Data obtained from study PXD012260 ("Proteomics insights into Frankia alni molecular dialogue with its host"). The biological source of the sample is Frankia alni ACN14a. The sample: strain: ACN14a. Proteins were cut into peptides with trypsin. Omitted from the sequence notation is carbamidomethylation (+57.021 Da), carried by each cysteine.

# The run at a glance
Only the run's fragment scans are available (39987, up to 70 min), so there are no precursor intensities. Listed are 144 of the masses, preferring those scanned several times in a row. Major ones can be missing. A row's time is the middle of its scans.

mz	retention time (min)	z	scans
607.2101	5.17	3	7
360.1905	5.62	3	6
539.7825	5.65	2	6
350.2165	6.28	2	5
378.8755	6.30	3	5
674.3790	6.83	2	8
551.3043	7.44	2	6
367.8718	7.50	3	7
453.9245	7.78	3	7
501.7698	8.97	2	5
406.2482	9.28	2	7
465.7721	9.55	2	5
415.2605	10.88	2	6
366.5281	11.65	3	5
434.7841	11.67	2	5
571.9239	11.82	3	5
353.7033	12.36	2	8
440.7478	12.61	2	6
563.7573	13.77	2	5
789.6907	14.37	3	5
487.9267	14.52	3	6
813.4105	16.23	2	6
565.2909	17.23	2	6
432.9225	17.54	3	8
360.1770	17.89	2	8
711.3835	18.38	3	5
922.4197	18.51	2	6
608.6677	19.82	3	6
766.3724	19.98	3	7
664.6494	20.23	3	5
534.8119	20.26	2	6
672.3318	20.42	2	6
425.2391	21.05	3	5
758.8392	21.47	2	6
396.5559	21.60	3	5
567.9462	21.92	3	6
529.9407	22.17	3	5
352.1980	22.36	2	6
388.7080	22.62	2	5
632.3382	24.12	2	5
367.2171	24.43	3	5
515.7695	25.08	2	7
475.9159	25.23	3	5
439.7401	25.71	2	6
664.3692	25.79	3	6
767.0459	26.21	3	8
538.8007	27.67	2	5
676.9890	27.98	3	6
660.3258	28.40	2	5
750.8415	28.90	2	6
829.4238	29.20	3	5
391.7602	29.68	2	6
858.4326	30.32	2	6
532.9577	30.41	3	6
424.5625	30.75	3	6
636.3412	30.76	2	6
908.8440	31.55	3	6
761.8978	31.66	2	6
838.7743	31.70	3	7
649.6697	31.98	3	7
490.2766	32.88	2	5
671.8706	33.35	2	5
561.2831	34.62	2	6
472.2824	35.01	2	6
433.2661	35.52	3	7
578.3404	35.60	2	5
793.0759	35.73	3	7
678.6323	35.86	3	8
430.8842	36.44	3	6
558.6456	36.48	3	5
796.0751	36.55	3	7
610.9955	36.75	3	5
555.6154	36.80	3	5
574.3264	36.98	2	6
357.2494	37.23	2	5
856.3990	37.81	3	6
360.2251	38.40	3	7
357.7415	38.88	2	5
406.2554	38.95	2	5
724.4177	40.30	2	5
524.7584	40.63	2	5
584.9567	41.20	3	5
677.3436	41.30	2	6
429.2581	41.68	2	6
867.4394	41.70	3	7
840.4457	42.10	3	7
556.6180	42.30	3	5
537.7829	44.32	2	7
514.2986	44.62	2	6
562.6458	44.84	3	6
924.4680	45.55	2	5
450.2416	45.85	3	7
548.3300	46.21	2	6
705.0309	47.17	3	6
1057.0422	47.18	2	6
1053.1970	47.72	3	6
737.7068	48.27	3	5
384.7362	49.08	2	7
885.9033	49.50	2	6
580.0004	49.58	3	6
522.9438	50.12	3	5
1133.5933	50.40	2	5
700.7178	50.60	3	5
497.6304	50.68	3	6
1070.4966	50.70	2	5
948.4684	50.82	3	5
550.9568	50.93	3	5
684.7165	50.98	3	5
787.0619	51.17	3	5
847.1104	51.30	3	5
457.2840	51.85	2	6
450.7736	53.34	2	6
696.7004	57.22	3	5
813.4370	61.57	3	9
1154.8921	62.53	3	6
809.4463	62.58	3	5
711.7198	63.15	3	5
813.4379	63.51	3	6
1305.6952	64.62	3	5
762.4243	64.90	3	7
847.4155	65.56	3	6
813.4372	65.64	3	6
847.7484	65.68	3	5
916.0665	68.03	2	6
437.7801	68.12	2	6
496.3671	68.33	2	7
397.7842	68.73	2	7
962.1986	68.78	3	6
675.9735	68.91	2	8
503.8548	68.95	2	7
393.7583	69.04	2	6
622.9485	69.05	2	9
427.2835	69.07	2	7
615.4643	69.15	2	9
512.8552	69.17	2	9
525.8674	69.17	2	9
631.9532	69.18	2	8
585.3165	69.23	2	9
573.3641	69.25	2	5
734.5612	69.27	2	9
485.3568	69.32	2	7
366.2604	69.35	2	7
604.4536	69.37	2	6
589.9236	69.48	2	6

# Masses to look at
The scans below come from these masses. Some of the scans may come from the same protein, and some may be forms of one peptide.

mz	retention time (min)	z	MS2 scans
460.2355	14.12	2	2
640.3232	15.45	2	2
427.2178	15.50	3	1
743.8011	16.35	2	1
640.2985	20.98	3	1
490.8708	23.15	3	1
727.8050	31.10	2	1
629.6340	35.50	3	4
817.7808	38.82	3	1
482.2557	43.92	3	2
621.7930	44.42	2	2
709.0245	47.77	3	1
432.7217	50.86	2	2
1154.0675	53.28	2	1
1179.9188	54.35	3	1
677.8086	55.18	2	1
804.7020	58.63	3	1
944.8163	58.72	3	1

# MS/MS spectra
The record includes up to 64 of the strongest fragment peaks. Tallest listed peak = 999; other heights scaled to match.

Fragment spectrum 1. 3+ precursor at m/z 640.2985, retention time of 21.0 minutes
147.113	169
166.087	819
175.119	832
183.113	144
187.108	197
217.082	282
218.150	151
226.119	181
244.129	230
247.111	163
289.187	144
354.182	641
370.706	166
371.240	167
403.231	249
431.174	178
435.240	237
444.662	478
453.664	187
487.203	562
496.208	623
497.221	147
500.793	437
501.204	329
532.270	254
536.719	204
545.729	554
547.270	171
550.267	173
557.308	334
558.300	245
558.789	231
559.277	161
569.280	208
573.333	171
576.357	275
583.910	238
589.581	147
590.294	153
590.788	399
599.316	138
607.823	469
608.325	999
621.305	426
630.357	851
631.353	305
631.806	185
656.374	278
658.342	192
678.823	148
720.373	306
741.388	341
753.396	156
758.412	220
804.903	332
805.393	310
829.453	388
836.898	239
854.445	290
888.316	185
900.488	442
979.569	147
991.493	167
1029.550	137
Assigned peaks: y1 (175.12), y7 (854.45), y14^2 (836.90), y4 (569.28), y8 (991.49), b2 (247.11), y6 (753.40), y11^2 (678.82), b2-CH4SO (183.11)
Suggested sequence: VM(+15.99)STQAM(+15.99)FHTALQHER
Chance of being right: 90%
Protein: Oxygenase subunit protein (FRAAL1810, Q0RPR9)
Looks chimeric with: VSEDKVADLM(+15.99)R, charge 2, m/z 639.82; its peaks: b2 (187.11), b4 (431.17), y3 (435.24), y4 (550.27), y5 (621.31), b6 (658.34), y6 (720.37)

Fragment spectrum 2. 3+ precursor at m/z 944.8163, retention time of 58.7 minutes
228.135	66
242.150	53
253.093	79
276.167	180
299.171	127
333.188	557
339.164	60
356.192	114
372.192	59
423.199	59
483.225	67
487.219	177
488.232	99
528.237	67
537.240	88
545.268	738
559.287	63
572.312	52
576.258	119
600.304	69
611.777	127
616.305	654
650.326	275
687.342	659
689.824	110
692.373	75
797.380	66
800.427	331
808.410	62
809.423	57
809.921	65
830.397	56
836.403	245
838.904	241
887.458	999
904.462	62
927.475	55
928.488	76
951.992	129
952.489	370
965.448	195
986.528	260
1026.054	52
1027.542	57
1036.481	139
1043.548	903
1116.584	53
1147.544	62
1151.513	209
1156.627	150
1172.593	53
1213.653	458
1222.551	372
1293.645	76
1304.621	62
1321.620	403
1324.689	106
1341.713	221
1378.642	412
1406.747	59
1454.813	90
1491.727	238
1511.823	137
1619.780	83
Assigned peaks: y9 (887.46), y11 (1043.55), y5 (545.27), y7 (687.34), y6 (616.31), y3 (333.19), y13 (1213.65), b13 (1378.64), b12 (1321.62), b11 (1222.55), y8 (800.43), b6 (650.33), y10 (986.53), b7 (836.40), b16^2 (838.90), b14 (1491.73), y14 (1341.71), b10 (1151.51), b8 (965.45), y2 (276.17), y12 (1156.63), b9 (1036.48), y16 (1511.82), b11^2 (611.78), GIQ internal (299.17), b10^2 (576.26), GIQG internal (356.19), b13^2 (689.82), y14-NH3 (1324.69), b5 (537.24), b15 (1619.78), b2 (253.09), b8^2 (483.23), y5-NH3 (528.24), LN internal (228.14), a7 (808.41), b4 (423.20), b16-NH3^2 (830.40), IQ internal (242.15)
Suggested sequence: DHGLNLWEADAVGIQGLGVSLAAPDGTR
Chance of being right: 99%
Protein: Oxygenase subunit protein (FRAAL1810, Q0RPR9)

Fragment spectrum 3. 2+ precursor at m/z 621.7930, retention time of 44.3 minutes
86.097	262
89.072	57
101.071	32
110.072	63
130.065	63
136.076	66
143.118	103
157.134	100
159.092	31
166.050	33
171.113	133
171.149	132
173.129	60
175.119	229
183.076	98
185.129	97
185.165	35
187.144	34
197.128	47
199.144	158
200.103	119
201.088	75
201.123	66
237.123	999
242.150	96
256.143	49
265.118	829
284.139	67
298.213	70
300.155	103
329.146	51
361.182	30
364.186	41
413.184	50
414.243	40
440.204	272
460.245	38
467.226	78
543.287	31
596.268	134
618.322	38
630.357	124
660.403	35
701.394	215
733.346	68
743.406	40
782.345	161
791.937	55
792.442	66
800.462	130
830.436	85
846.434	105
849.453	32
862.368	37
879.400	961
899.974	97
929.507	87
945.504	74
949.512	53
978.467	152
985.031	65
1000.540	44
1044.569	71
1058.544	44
Assigned peaks: a2 (237.12), y6 (879.40), b2 (265.12), y6^2 (440.20), y1 (175.12), y5 (782.35), y7 (978.47), y4 (596.27), y3 (467.23), PW internal (284.14), Imm-Y (136.08), PWE internal (413.18), PW-CO internal (256.14), VP internal (197.13), b3 (364.19), y6-NH3 (862.37), Imm-W (159.09)
Suggested sequence: TYVPWEYER
Chance of being right: 99%
Protein: Oxygenase subunit protein (FRAAL1810, Q0RPR9)
Looks chimeric with: LGAAEVAGIVGER, charge 2, m/z 621.35; its peaks: b2 (171.11), b3 (242.15), y3 (361.18), y6 (630.36), y7 (701.39), y8 (800.46), y9 (929.51), y10 (1000.54)

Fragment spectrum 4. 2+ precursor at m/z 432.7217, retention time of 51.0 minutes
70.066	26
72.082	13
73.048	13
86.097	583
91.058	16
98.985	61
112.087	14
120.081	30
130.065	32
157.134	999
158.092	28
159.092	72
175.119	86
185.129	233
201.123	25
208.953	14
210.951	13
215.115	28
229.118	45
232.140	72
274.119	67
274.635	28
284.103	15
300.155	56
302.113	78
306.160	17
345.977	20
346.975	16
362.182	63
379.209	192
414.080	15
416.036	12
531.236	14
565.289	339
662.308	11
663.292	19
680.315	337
Assigned peaks: a2 (157.13), Imm-L/I (86.10), y4 (565.29), y5 (680.32), b2 (185.13), y3 (379.21), y1 (175.12), DW internal (302.11), y2 (232.14), Imm-W (159.09), DW-CO internal (274.12), y3-NH3 (362.18), b3 (300.16), LD internal (229.12), Imm-F (120.08), y2-NH3 (215.12), y1-NH3 (158.09), y4-NH3^2 (274.64), LD-CO internal (201.12), y5-NH3 (663.29), Imm-R-NH3 (112.09), y5-H2O (662.31)
Suggested sequence: ALDWFGR
Chance of being right: 99%
Protein: Oxygenase subunit protein (FRAAL1810, Q0RPR9)

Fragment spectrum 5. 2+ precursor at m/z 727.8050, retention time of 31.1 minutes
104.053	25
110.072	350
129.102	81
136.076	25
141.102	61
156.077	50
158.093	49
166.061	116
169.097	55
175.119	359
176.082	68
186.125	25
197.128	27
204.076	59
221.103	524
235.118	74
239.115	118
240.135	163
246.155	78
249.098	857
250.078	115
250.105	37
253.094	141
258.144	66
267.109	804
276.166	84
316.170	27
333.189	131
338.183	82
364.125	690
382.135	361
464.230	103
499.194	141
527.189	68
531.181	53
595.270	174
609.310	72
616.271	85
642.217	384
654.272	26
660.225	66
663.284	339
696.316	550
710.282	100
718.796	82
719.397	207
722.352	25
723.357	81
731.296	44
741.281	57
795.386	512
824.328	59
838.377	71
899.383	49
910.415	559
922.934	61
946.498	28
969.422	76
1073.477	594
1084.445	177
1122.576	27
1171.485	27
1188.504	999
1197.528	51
Assigned peaks: y10 (1188.50), b2-H2O (249.10), b2 (267.11), b3-H2O (364.13), y9 (1073.48), y8 (910.42), y6 (696.32), y7 (795.39), b5-H2O (642.22), b3 (382.14), y1 (175.12), Imm-H (110.07), y11^2 (663.28), y5 (595.27), HD internal (253.09), y3 (333.19), a2 (239.12), y4 (464.23), parent-H2O^2 (718.80), y2 (246.16), b4-H2O (527.19), b5 (660.23), b6-H2O (741.28), HDYD internal (531.18), y1-NH3 (158.09), y10-NH3 (1171.49), Imm-M (104.05), Imm-Y (136.08)
Suggested sequence: EHDYDVTMMSAR
Chance of being right: 99%
Protein: Oxygenase subunit protein (FRAAL1810, Q0RPR9)

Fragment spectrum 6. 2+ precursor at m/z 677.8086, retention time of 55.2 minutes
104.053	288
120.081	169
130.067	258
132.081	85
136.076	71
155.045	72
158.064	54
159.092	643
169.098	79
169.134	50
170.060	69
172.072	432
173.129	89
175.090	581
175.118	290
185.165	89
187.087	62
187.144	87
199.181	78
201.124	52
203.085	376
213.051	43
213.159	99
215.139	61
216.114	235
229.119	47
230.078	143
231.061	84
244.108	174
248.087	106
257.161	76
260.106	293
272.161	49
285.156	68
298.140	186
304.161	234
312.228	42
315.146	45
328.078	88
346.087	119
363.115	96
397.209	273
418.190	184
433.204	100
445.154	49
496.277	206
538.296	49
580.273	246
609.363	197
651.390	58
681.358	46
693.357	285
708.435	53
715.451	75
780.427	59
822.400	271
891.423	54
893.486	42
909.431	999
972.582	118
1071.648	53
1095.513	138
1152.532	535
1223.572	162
Assigned peaks: y7 (909.43), Imm-W (159.09), a2 (175.09), y9 (1152.53), b2 (203.09), b3 (260.11), y1 (175.12), Imm-M (104.05), y5 (693.36), y6 (822.40), y4 (580.27), GW-CO internal (216.11), y2 (304.16), GW internal (244.11), Imm-F (120.08), y10 (1223.57), y8 (1095.51), y3 (433.20), y7-H2O (891.42), AGW internal (315.15)
Suggested sequence: MAGWSELFEER
Chance of being right: 99%
Protein: Oxygenase subunit protein (FRAAL1810, Q0RPR9)
Looks chimeric with: GNIPAEVVLVDND, charge 2, m/z 677.85; its peaks: b2 (172.07), y2 (248.09), b3 (285.16), y3 (363.12), b7 (681.36), b8 (780.43)

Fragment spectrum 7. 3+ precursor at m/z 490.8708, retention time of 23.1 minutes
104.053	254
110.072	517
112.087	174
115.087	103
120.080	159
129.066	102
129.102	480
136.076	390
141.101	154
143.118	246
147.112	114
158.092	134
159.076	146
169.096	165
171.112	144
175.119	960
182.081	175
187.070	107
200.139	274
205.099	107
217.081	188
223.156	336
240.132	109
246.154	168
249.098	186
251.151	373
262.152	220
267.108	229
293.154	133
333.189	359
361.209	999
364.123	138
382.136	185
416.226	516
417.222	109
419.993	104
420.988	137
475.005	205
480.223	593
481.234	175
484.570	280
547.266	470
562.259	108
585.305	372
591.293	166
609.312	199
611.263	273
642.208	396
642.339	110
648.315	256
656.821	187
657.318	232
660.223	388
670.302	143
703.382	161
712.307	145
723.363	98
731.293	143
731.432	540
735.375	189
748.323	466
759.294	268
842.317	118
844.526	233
Compared with scan 5, this peptide measures about 16.00 Da heavier. Shared peaks include scan 5's b2, b3, b5, y1, y2 and y3. Shifted by that mass: that scan's y4 to 480.22, y5 to 611.26, y6 to 712.31.
Assigned peaks: y1 (175.12), y4 (480.22), Imm-H (110.07), y4-CH4SO (416.23), y5-CH4SO (547.27), b5-H2O (642.21), Imm-Y (136.08), b5 (660.22), y3 (333.19), y5 (611.26), b6 (759.29), y6-CH4SO (648.32), Imm-M (104.05), b2 (267.11), b2-H2O (249.10), b3 (382.14), Imm-R-NH3 (112.09), y2 (246.15), y6 (712.31), b3-H2O (364.12), y1-NH3 (158.09)
Suggested sequence: EHDYDVTMM(+15.99)SAR
Chance of being right: 95%
Protein: Oxygenase subunit protein (FRAAL1810, Q0RPR9)

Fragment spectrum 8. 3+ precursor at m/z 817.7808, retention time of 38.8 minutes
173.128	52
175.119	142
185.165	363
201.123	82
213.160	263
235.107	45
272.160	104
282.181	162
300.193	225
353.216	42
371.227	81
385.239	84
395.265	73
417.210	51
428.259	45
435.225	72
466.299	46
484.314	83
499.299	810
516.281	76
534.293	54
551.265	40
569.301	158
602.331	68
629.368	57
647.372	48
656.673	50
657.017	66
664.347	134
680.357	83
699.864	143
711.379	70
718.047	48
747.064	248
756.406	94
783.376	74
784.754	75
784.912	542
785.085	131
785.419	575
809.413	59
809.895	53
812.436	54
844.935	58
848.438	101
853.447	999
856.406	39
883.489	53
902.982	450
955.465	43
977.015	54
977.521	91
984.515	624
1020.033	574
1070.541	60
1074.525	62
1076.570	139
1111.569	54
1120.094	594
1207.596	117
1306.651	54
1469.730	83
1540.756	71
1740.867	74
Assigned peaks: y16^2 (853.45), y5 (499.30), y18^2 (984.52), y21^2 (1120.09), y15^2 isotope (785.42), y19^2 (1020.03), y15^2 (784.91), y17^2 (902.98), a2 (185.17), b2 (213.16), y21^3 (747.06), b3 (300.19), b3-H2O (282.18), y13^2 (699.86), y1 (175.12), y20^2 (1076.57), y12^2 (664.35), y22^3 isotope (785.09), SLA internal (272.16), y8 (848.44), y14^2 (756.41), b18^2 isotope (977.52), b5 (484.31), LS internal (201.12), y22^3 (784.75), b4-H2O (395.27), SLAY internal (435.23), y7 (711.38), y10 (1074.53), y16-NH3^2 (844.94), b6-H2O (629.37), b18^2 (977.02), y21-NH3^2 (1111.57), LS-CO internal (173.13), y20^3 (718.05), b6 (647.37), b5-H2O (466.30), y4 (428.26), AY internal (235.11)
Suggested sequence: VLSLAYVHGLAPRPEHPDAPGVR
Chance of being right: 99%
Protein: Oxygenase subunit protein (FRAAL1810, Q0RPR9)

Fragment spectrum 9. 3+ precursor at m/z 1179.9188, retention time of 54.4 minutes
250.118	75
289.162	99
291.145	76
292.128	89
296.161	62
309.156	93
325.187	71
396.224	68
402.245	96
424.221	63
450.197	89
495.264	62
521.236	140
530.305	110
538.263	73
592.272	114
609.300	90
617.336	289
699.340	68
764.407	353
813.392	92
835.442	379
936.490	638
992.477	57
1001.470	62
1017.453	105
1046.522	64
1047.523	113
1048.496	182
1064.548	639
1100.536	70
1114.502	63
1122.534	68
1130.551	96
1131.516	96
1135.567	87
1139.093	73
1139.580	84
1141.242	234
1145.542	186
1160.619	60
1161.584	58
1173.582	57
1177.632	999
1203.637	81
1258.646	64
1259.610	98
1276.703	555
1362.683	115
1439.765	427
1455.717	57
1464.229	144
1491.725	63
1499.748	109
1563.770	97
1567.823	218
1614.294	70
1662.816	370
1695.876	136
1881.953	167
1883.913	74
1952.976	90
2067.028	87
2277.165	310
Assigned peaks: nothing assigned
Suggested sequence: no peptide assigned

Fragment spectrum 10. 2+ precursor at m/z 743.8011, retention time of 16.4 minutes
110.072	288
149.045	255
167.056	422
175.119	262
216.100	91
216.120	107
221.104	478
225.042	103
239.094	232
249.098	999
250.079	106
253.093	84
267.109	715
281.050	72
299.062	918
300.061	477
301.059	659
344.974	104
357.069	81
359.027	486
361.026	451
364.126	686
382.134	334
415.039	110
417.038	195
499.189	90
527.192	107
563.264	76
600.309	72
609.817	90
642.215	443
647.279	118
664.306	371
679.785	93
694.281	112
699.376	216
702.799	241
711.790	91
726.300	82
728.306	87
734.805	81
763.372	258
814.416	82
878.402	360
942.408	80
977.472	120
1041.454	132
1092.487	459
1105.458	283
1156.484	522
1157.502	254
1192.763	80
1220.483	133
Relative to scan 7, the neutral mass is about 16.00 Da heavier. Recurring here: that scan's b2, b3 and y1. Moved by the same mass: scan 7's y6 to 728.31.
Assigned peaks: b2-H2O (249.10), b2 (267.11), b3-H2O (364.13), y10-CH4SO (1156.48), b5-H2O (642.22), y6-CH4SO (664.31), y8-CH4SO (878.40), b3 (382.13), Imm-H (110.07), y9 (1105.46), y1 (175.12), y7-CH4SO (763.37), y10 (1220.48), b4-H2O (527.19), y6 (728.31), parent-H2O^2 (734.81), y8 (942.41), y5-CH4SO (563.26)
Suggested sequence: EHDYDVTM(+15.99)M(+15.99)SAR
Chance of being right: 90%
Protein: Oxygenase subunit protein (FRAAL1810, Q0RPR9)

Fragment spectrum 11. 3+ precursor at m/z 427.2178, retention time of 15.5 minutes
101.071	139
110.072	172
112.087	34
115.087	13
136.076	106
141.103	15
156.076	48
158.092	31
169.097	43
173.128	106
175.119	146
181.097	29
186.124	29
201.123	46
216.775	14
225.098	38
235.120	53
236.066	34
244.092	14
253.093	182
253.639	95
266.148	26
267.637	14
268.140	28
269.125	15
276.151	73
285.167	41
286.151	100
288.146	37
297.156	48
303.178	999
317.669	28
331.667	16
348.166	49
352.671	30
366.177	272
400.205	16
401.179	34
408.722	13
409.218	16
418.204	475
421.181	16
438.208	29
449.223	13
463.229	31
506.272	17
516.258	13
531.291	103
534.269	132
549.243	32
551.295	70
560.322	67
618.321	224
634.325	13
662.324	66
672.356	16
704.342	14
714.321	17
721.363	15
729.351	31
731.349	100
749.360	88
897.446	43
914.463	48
Assigned peaks: y2 (303.18), y3 (418.20), b3 (366.18), y5 (618.32), DH internal (253.09), Imm-H (110.07), y1 (175.12), Imm-Q (101.07), b5 (534.27), y4 (531.29), y2-NH3 (286.15), b7-H2O (731.35), b7 (749.36), b6 (662.32), HP internal (235.12), b3-H2O (348.17), PAQ internal (297.16), y8 (914.46), a2 (201.12), PA internal (169.10), y8-NH3 (897.45), y2-H2O (285.17), DH-CO internal (225.10), Imm-R-NH3 (112.09), y3-NH3 (401.18), b4 (463.23), y1-NH3 (158.09), y6-NH3 (729.35), y4^2 (266.15), a5 (506.27), b6^2 (331.67), DHPA internal (421.18), y7-H2O^2 (400.21), y7^2 (409.22), PA-CO internal (141.10), a7 (721.36), b5^2 (267.64), DQ internal (244.09), b5-H2O (516.26), y8-NH3^2 (449.22)
Suggested sequence: LDHPAQSIDQR
Chance of being right: 99%
Protein: Oxygenase subunit protein (FRAAL1810, Q0RPR9)

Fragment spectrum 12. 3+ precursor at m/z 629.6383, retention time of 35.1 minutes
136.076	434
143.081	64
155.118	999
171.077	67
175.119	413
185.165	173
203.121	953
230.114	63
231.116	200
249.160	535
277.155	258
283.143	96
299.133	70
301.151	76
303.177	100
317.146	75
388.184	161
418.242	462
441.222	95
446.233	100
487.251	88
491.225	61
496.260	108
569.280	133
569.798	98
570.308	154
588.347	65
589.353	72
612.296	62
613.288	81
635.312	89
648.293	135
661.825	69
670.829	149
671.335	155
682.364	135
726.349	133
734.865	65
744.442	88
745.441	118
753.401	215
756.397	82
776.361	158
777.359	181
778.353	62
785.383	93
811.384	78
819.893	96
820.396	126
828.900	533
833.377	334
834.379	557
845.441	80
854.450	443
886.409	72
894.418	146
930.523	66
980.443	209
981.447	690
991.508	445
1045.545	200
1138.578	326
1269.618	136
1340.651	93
Against scan 1, the neutral mass is about 31.98 Da lighter. The peaks in common include that scan's y1, y4, y6, y7 and y8.
Assigned peaks: a2 (203.12), y14^2 (828.90), y8 (991.51), y7 (854.45), y1 (175.12), y9 (1138.58), y6 (753.40), b2 (231.12), STQA internal (388.18), y11^2 isotope (671.34), y11^2 (670.83), y15^2 (894.42), y10 (1269.62), y5 (682.36), y4 (569.28), y12-NH3^2 (726.35), y14-H2O^2 isotope (820.40), y8^2 (496.26), TQA-H2O internal (283.14), y14-H2O^2 (819.89), y3 (441.22), y13^2 (785.38), y11 (1340.65), y10^2 (635.31), y8-H2O^2 (487.25), TQA internal (301.15), STQ internal (317.15), STQ-H2O internal (299.13), y11-H2O^2 (661.83), y12^2 (734.87), TQ internal (230.11)
Suggested sequence: VMSTQAMFHTALQHER
Chance of being right: 99%
Protein: Oxygenase subunit protein (FRAAL1810, Q0RPR9)

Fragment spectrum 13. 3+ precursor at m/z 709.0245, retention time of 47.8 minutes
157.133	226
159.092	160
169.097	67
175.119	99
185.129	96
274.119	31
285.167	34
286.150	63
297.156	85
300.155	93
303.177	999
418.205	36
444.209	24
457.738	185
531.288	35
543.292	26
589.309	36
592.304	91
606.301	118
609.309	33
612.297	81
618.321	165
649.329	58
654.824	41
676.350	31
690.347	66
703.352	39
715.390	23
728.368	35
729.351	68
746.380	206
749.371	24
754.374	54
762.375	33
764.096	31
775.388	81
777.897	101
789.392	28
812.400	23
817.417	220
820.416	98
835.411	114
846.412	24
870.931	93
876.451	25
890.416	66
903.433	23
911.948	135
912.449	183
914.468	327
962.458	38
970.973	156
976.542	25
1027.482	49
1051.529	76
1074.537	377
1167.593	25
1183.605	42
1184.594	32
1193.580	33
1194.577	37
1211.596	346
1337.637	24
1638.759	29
Compared with scan 11, the neutral mass is about 845.42 Da heavier. The peaks in common include that scan's y1, y2, y3, y4, y5 and y8. Moved by the same mass, divided by the ion's charge: scan 11's b3 to 1211.60 (b10 here), b5^2 to 690.35 (b12^2 here), b6^2 to 754.37 (b13^2 here).
Assigned peaks: y2 (303.18), b9 (1074.54), b10 (1211.60), y8 (914.47), a2 (157.13), y7 (817.42), y6 (746.38), y8^2 (457.74), b16^2 isotope (912.45), y5 (618.32), Imm-W (159.09), y16^2 (970.97), b16^2 (911.95), b10^2 (606.30), y1 (175.12), y14^2 (820.42), b2 (185.13), b3 (300.16), PAQ internal (297.16), PAQSID internal (612.30), y9 (1051.53), y6-NH3 (729.35), PA internal (169.10), b12^2 (690.35), y2-NH3 (286.15), b13^2 (754.37), a10 (1183.61), b11^2 (654.82), parent-NH3^3 (703.35), y16-NH3^2 (962.46), b10-NH3 (1194.58), y3 (418.21), y4 (531.29), y6-H2O (728.37), y2-H2O (285.17), y15^3 (609.31), b10-H2O (1193.58), QSID internal (444.21), b16-NH3^2 (903.43)
Suggested sequence: ALDWFGRLDHPAQSIDQR
Chance of being right: 99%
Protein: Oxygenase subunit protein (FRAAL1810, Q0RPR9)

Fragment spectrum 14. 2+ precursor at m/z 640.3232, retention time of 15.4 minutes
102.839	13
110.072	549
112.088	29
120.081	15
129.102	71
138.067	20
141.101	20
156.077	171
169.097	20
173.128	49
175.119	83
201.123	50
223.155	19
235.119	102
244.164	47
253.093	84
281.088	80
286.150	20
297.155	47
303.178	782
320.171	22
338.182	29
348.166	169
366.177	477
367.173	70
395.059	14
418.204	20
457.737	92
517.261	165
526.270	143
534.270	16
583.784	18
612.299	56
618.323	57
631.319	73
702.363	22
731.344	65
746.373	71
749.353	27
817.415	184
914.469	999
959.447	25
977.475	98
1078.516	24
Same neutral mass as scan 11, at another charge and at about the same time. Recurring here: that scan's b3, b5, b7, y1, y2, y3, y5 and y8.
Assigned peaks: y8 (914.47), y2 (303.18), Imm-H (110.07), b3 (366.18), y7 (817.42), b3-H2O (348.17), y9-H2O^2 (517.26), y9^2 (526.27), HP internal (235.12), b9 (977.48), y8^2 (457.74), DH internal (253.09), y1 (175.12), parent-H2O^2 (631.32), y6 (746.37), b7-H2O (731.34), y5 (618.32), PAQSID internal (612.30), a2 (201.12), PAQ internal (297.16), Imm-R-NH3 (112.09), a3 (338.18), b7 (749.35), b9-H2O (959.45), y3 (418.20), PA-CO internal (141.10), y2-NH3 (286.15), PA internal (169.10), y10^2 (583.78), b5 (534.27)
Suggested sequence: LDHPAQSIDQR
Chance of being right: 99%
Protein: Oxygenase subunit protein (FRAAL1810, Q0RPR9)

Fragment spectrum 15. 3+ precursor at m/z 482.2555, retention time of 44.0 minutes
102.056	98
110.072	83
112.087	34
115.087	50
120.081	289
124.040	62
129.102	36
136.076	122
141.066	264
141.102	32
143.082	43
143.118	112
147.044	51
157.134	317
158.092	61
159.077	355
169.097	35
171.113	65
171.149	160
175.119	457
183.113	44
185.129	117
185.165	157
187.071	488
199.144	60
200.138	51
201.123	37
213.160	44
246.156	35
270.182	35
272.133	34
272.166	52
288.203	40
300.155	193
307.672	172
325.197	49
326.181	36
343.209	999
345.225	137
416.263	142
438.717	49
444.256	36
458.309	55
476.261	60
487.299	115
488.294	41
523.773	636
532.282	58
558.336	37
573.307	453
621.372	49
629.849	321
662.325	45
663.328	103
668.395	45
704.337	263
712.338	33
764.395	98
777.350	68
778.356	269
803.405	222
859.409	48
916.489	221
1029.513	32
Assigned peaks: y3 (343.21), y9^2 (523.77), b2 (187.07), y1 (175.12), y10^2 (573.31), a2 (159.08), y11^2 (629.85), Imm-F (120.08), b3 (300.16), y5^2 (307.67), LV-CO internal (185.17), GL-CO internal (143.12), Imm-E (102.06), GL internal (171.11), y1-NH3 (158.09), y3-H2O (325.20), y7^2 (438.72), y7-NH3 (859.41), LV internal (213.16), y3-NH3 (326.18), PA internal (169.10), LVG internal (270.18), y2 (246.16), Imm-R-NH3 (112.09), DR internal (272.13), y6-NH3 (712.34), y9-NH3 (1029.51), PA-CO internal (141.10)
Suggested sequence: GELVGLFDRDPAR
Chance of being right: 99%
Protein: Oxygenase subunit protein (FRAAL1810, Q0RPR9)

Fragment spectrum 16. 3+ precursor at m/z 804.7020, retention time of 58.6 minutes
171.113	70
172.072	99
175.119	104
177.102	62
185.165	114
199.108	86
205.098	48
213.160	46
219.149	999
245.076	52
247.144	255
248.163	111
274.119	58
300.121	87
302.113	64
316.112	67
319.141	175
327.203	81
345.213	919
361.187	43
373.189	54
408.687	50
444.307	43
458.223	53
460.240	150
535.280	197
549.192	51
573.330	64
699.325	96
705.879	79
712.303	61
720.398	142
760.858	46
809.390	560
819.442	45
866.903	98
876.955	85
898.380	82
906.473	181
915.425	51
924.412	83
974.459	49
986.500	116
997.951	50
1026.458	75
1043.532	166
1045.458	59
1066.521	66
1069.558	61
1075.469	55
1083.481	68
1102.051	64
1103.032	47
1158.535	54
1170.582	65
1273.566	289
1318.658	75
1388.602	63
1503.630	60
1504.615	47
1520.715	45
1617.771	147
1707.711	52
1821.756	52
Assigned peaks: a2 (219.15), y3 (345.21), y13^2 (809.39), b2 (247.14), y7 (906.47), NGF internal (319.14), y8 (1043.53), y4 (460.24), y13 (1617.77), y6 (720.40), y2 (248.16), NG internal (172.07), y14^2 (866.90), DPS internal (300.12), PT internal (199.11), y15^2 (924.41), y3-H2O (327.20), y17^2 (1026.46), y10 (1318.66), PT-CO internal (171.11), y18^2 (1083.48), y5 (573.33), GF-CO internal (177.10), PSDFQH internal (712.30), b15-H2O (1821.76), y16^2 (997.95), GF internal (205.10), y12^2 (760.86), y12 (1520.72), b3 (361.19)
Suggested sequence: FVNGFDDPSDFQHWFLDPTK
Chance of being right: 99%
Protein: Oxygenase subunit protein (FRAAL1810, Q0RPR9)

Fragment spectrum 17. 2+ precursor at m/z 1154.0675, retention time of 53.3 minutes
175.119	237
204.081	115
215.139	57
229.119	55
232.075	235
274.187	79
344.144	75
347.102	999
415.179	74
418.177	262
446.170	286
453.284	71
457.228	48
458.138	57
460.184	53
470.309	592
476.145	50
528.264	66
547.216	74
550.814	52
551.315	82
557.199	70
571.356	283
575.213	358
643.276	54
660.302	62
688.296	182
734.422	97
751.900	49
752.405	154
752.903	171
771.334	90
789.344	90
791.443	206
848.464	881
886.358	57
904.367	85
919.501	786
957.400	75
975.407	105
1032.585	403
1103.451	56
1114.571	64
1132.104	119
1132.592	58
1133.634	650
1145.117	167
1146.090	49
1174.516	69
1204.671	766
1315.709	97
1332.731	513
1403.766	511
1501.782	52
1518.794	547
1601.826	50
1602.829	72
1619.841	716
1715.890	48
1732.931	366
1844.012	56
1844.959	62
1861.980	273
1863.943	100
Assigned peaks: b3 (347.10), y8 (848.46), y9 (919.50), y12 (1204.67), y16 (1619.84), y11 (1133.63), y4 (470.31), y15 (1518.79), y13 (1332.73), y14 (1403.77), y10 (1032.59), y17 (1732.93), b5 (575.21), b4 (446.17), y5 (571.36), y18 (1861.98), a4 (418.18), y1 (175.12), b2 (232.08), y7 (791.44), b6 (688.30), a2 (204.08), b9 (975.41), y6 (734.42), y13-NH3 (1315.71), b7 (789.34), b7-H2O (771.33), b8 (904.37), y2 (274.19), DVE internal (344.14), b9-H2O (957.40), a5 (547.22), y16-H2O isotope (1602.83), y4-NH3 (453.28), b5-H2O (557.20), b11 (1174.52), a6 (660.30), b8-H2O (886.36), LT internal (215.14), VE internal (229.12), y16-H2O (1601.83), DVEL internal (457.23), y17-NH3 (1715.89)
Suggested sequence: CADVELTDAQATLAGGYTPVVR
Chance of being right: 99%
Protein: Oxygenase subunit protein (FRAAL1810, Q0RPR9)

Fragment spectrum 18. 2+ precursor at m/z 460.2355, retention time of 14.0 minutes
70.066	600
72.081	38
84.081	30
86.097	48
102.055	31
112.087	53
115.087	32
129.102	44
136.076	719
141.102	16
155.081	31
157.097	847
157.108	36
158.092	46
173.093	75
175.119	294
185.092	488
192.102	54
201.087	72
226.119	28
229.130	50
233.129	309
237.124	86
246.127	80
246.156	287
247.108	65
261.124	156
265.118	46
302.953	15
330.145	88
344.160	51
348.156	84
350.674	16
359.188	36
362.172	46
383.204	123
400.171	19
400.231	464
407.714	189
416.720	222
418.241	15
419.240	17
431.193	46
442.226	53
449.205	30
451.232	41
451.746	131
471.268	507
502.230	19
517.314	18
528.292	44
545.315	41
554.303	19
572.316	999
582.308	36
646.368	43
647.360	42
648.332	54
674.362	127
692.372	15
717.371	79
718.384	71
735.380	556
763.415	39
Assigned peaks: y5 (572.32), a2 (157.10), Imm-Y (136.08), Imm-P (70.07), y6 (735.38), y4 (471.27), b2 (185.09), y3 (400.23), PY-CO internal (233.13), y1 (175.12), y7^2 (416.72), y7-H2O^2 (407.71), PY internal (261.12), y3-NH3 (383.20), b3-H2O (330.15), YT-CO internal (237.12), b3 (348.16), y6-H2O (717.37), TA internal (173.09), YT-H2O internal (247.11), Imm-R-NH3 (112.09), PYT-H2O internal (344.16), y1-NH3 (158.09), b4-H2O (431.19), PYT internal (362.17), YT internal (265.12), parent-H2O^2 (451.23), y1-H2O (157.11), y6-H2O^2 (359.19), TA-H2O internal (155.08), b4 (449.21), PQ internal (226.12), y5-H2O (554.30), b5-H2O (502.23)
Suggested sequence: SPYTAPQR
Chance of being right: 99%
Protein: Oxygenase subunit protein (FRAAL1810, Q0RPR9)

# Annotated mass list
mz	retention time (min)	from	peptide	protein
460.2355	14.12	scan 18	SPYTAPQR	Oxygenase subunit protein (Q0RPR9)
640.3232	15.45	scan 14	LDHPAQSIDQR	Oxygenase subunit protein (Q0RPR9)
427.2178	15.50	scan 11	LDHPAQSIDQR	Oxygenase subunit protein (Q0RPR9)
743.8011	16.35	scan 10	EHDYDVTM(+15.99)M(+15.99)SAR	Oxygenase subunit protein (Q0RPR9)
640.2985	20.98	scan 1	VM(+15.99)STQAM(+15.99)FHTALQHER	Oxygenase subunit protein (Q0RPR9)
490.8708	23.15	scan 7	EHDYDVTMM(+15.99)SAR	Oxygenase subunit protein (Q0RPR9)
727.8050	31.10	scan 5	EHDYDVTMMSAR	Oxygenase subunit protein (Q0RPR9)
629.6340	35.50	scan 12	VMSTQAMFHTALQHER	Oxygenase subunit protein (Q0RPR9)
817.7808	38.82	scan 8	VLSLAYVHGLAPRPEHPDAPGVR	Oxygenase subunit protein (Q0RPR9)
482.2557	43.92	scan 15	GELVGLFDRDPAR	Oxygenase subunit protein (Q0RPR9)
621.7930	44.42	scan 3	TYVPWEYER	Oxygenase subunit protein (Q0RPR9)
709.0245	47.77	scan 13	ALDWFGRLDHPAQSIDQR	Oxygenase subunit protein (Q0RPR9)
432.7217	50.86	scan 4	ALDWFGR	Oxygenase subunit protein (Q0RPR9)
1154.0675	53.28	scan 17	CADVELTDAQATLAGGYTPVVR	Oxygenase subunit protein (Q0RPR9)
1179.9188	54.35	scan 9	unknown	-
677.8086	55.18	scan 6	MAGWSELFEER	Oxygenase subunit protein (Q0RPR9)
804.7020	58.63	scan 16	FVNGFDDPSDFQHWFLDPTK	Oxygenase subunit protein (Q0RPR9)
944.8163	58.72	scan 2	DHGLNLWEADAVGIQGLGVSLAAPDGTR	Oxygenase subunit protein (Q0RPR9)

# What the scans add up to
- Scans 1, 2, 3, 4, 5, 6, 7, 8, 10, 11, 12, 13, 14, 15, 16, 17 and 18: 13 peptides of Oxygenase subunit protein (FRAAL1810, Q0RPR9). These scans cover residues 22-33, 43-104, 107-117, 148-191, 248-278 and 381-400 of its 408 residues.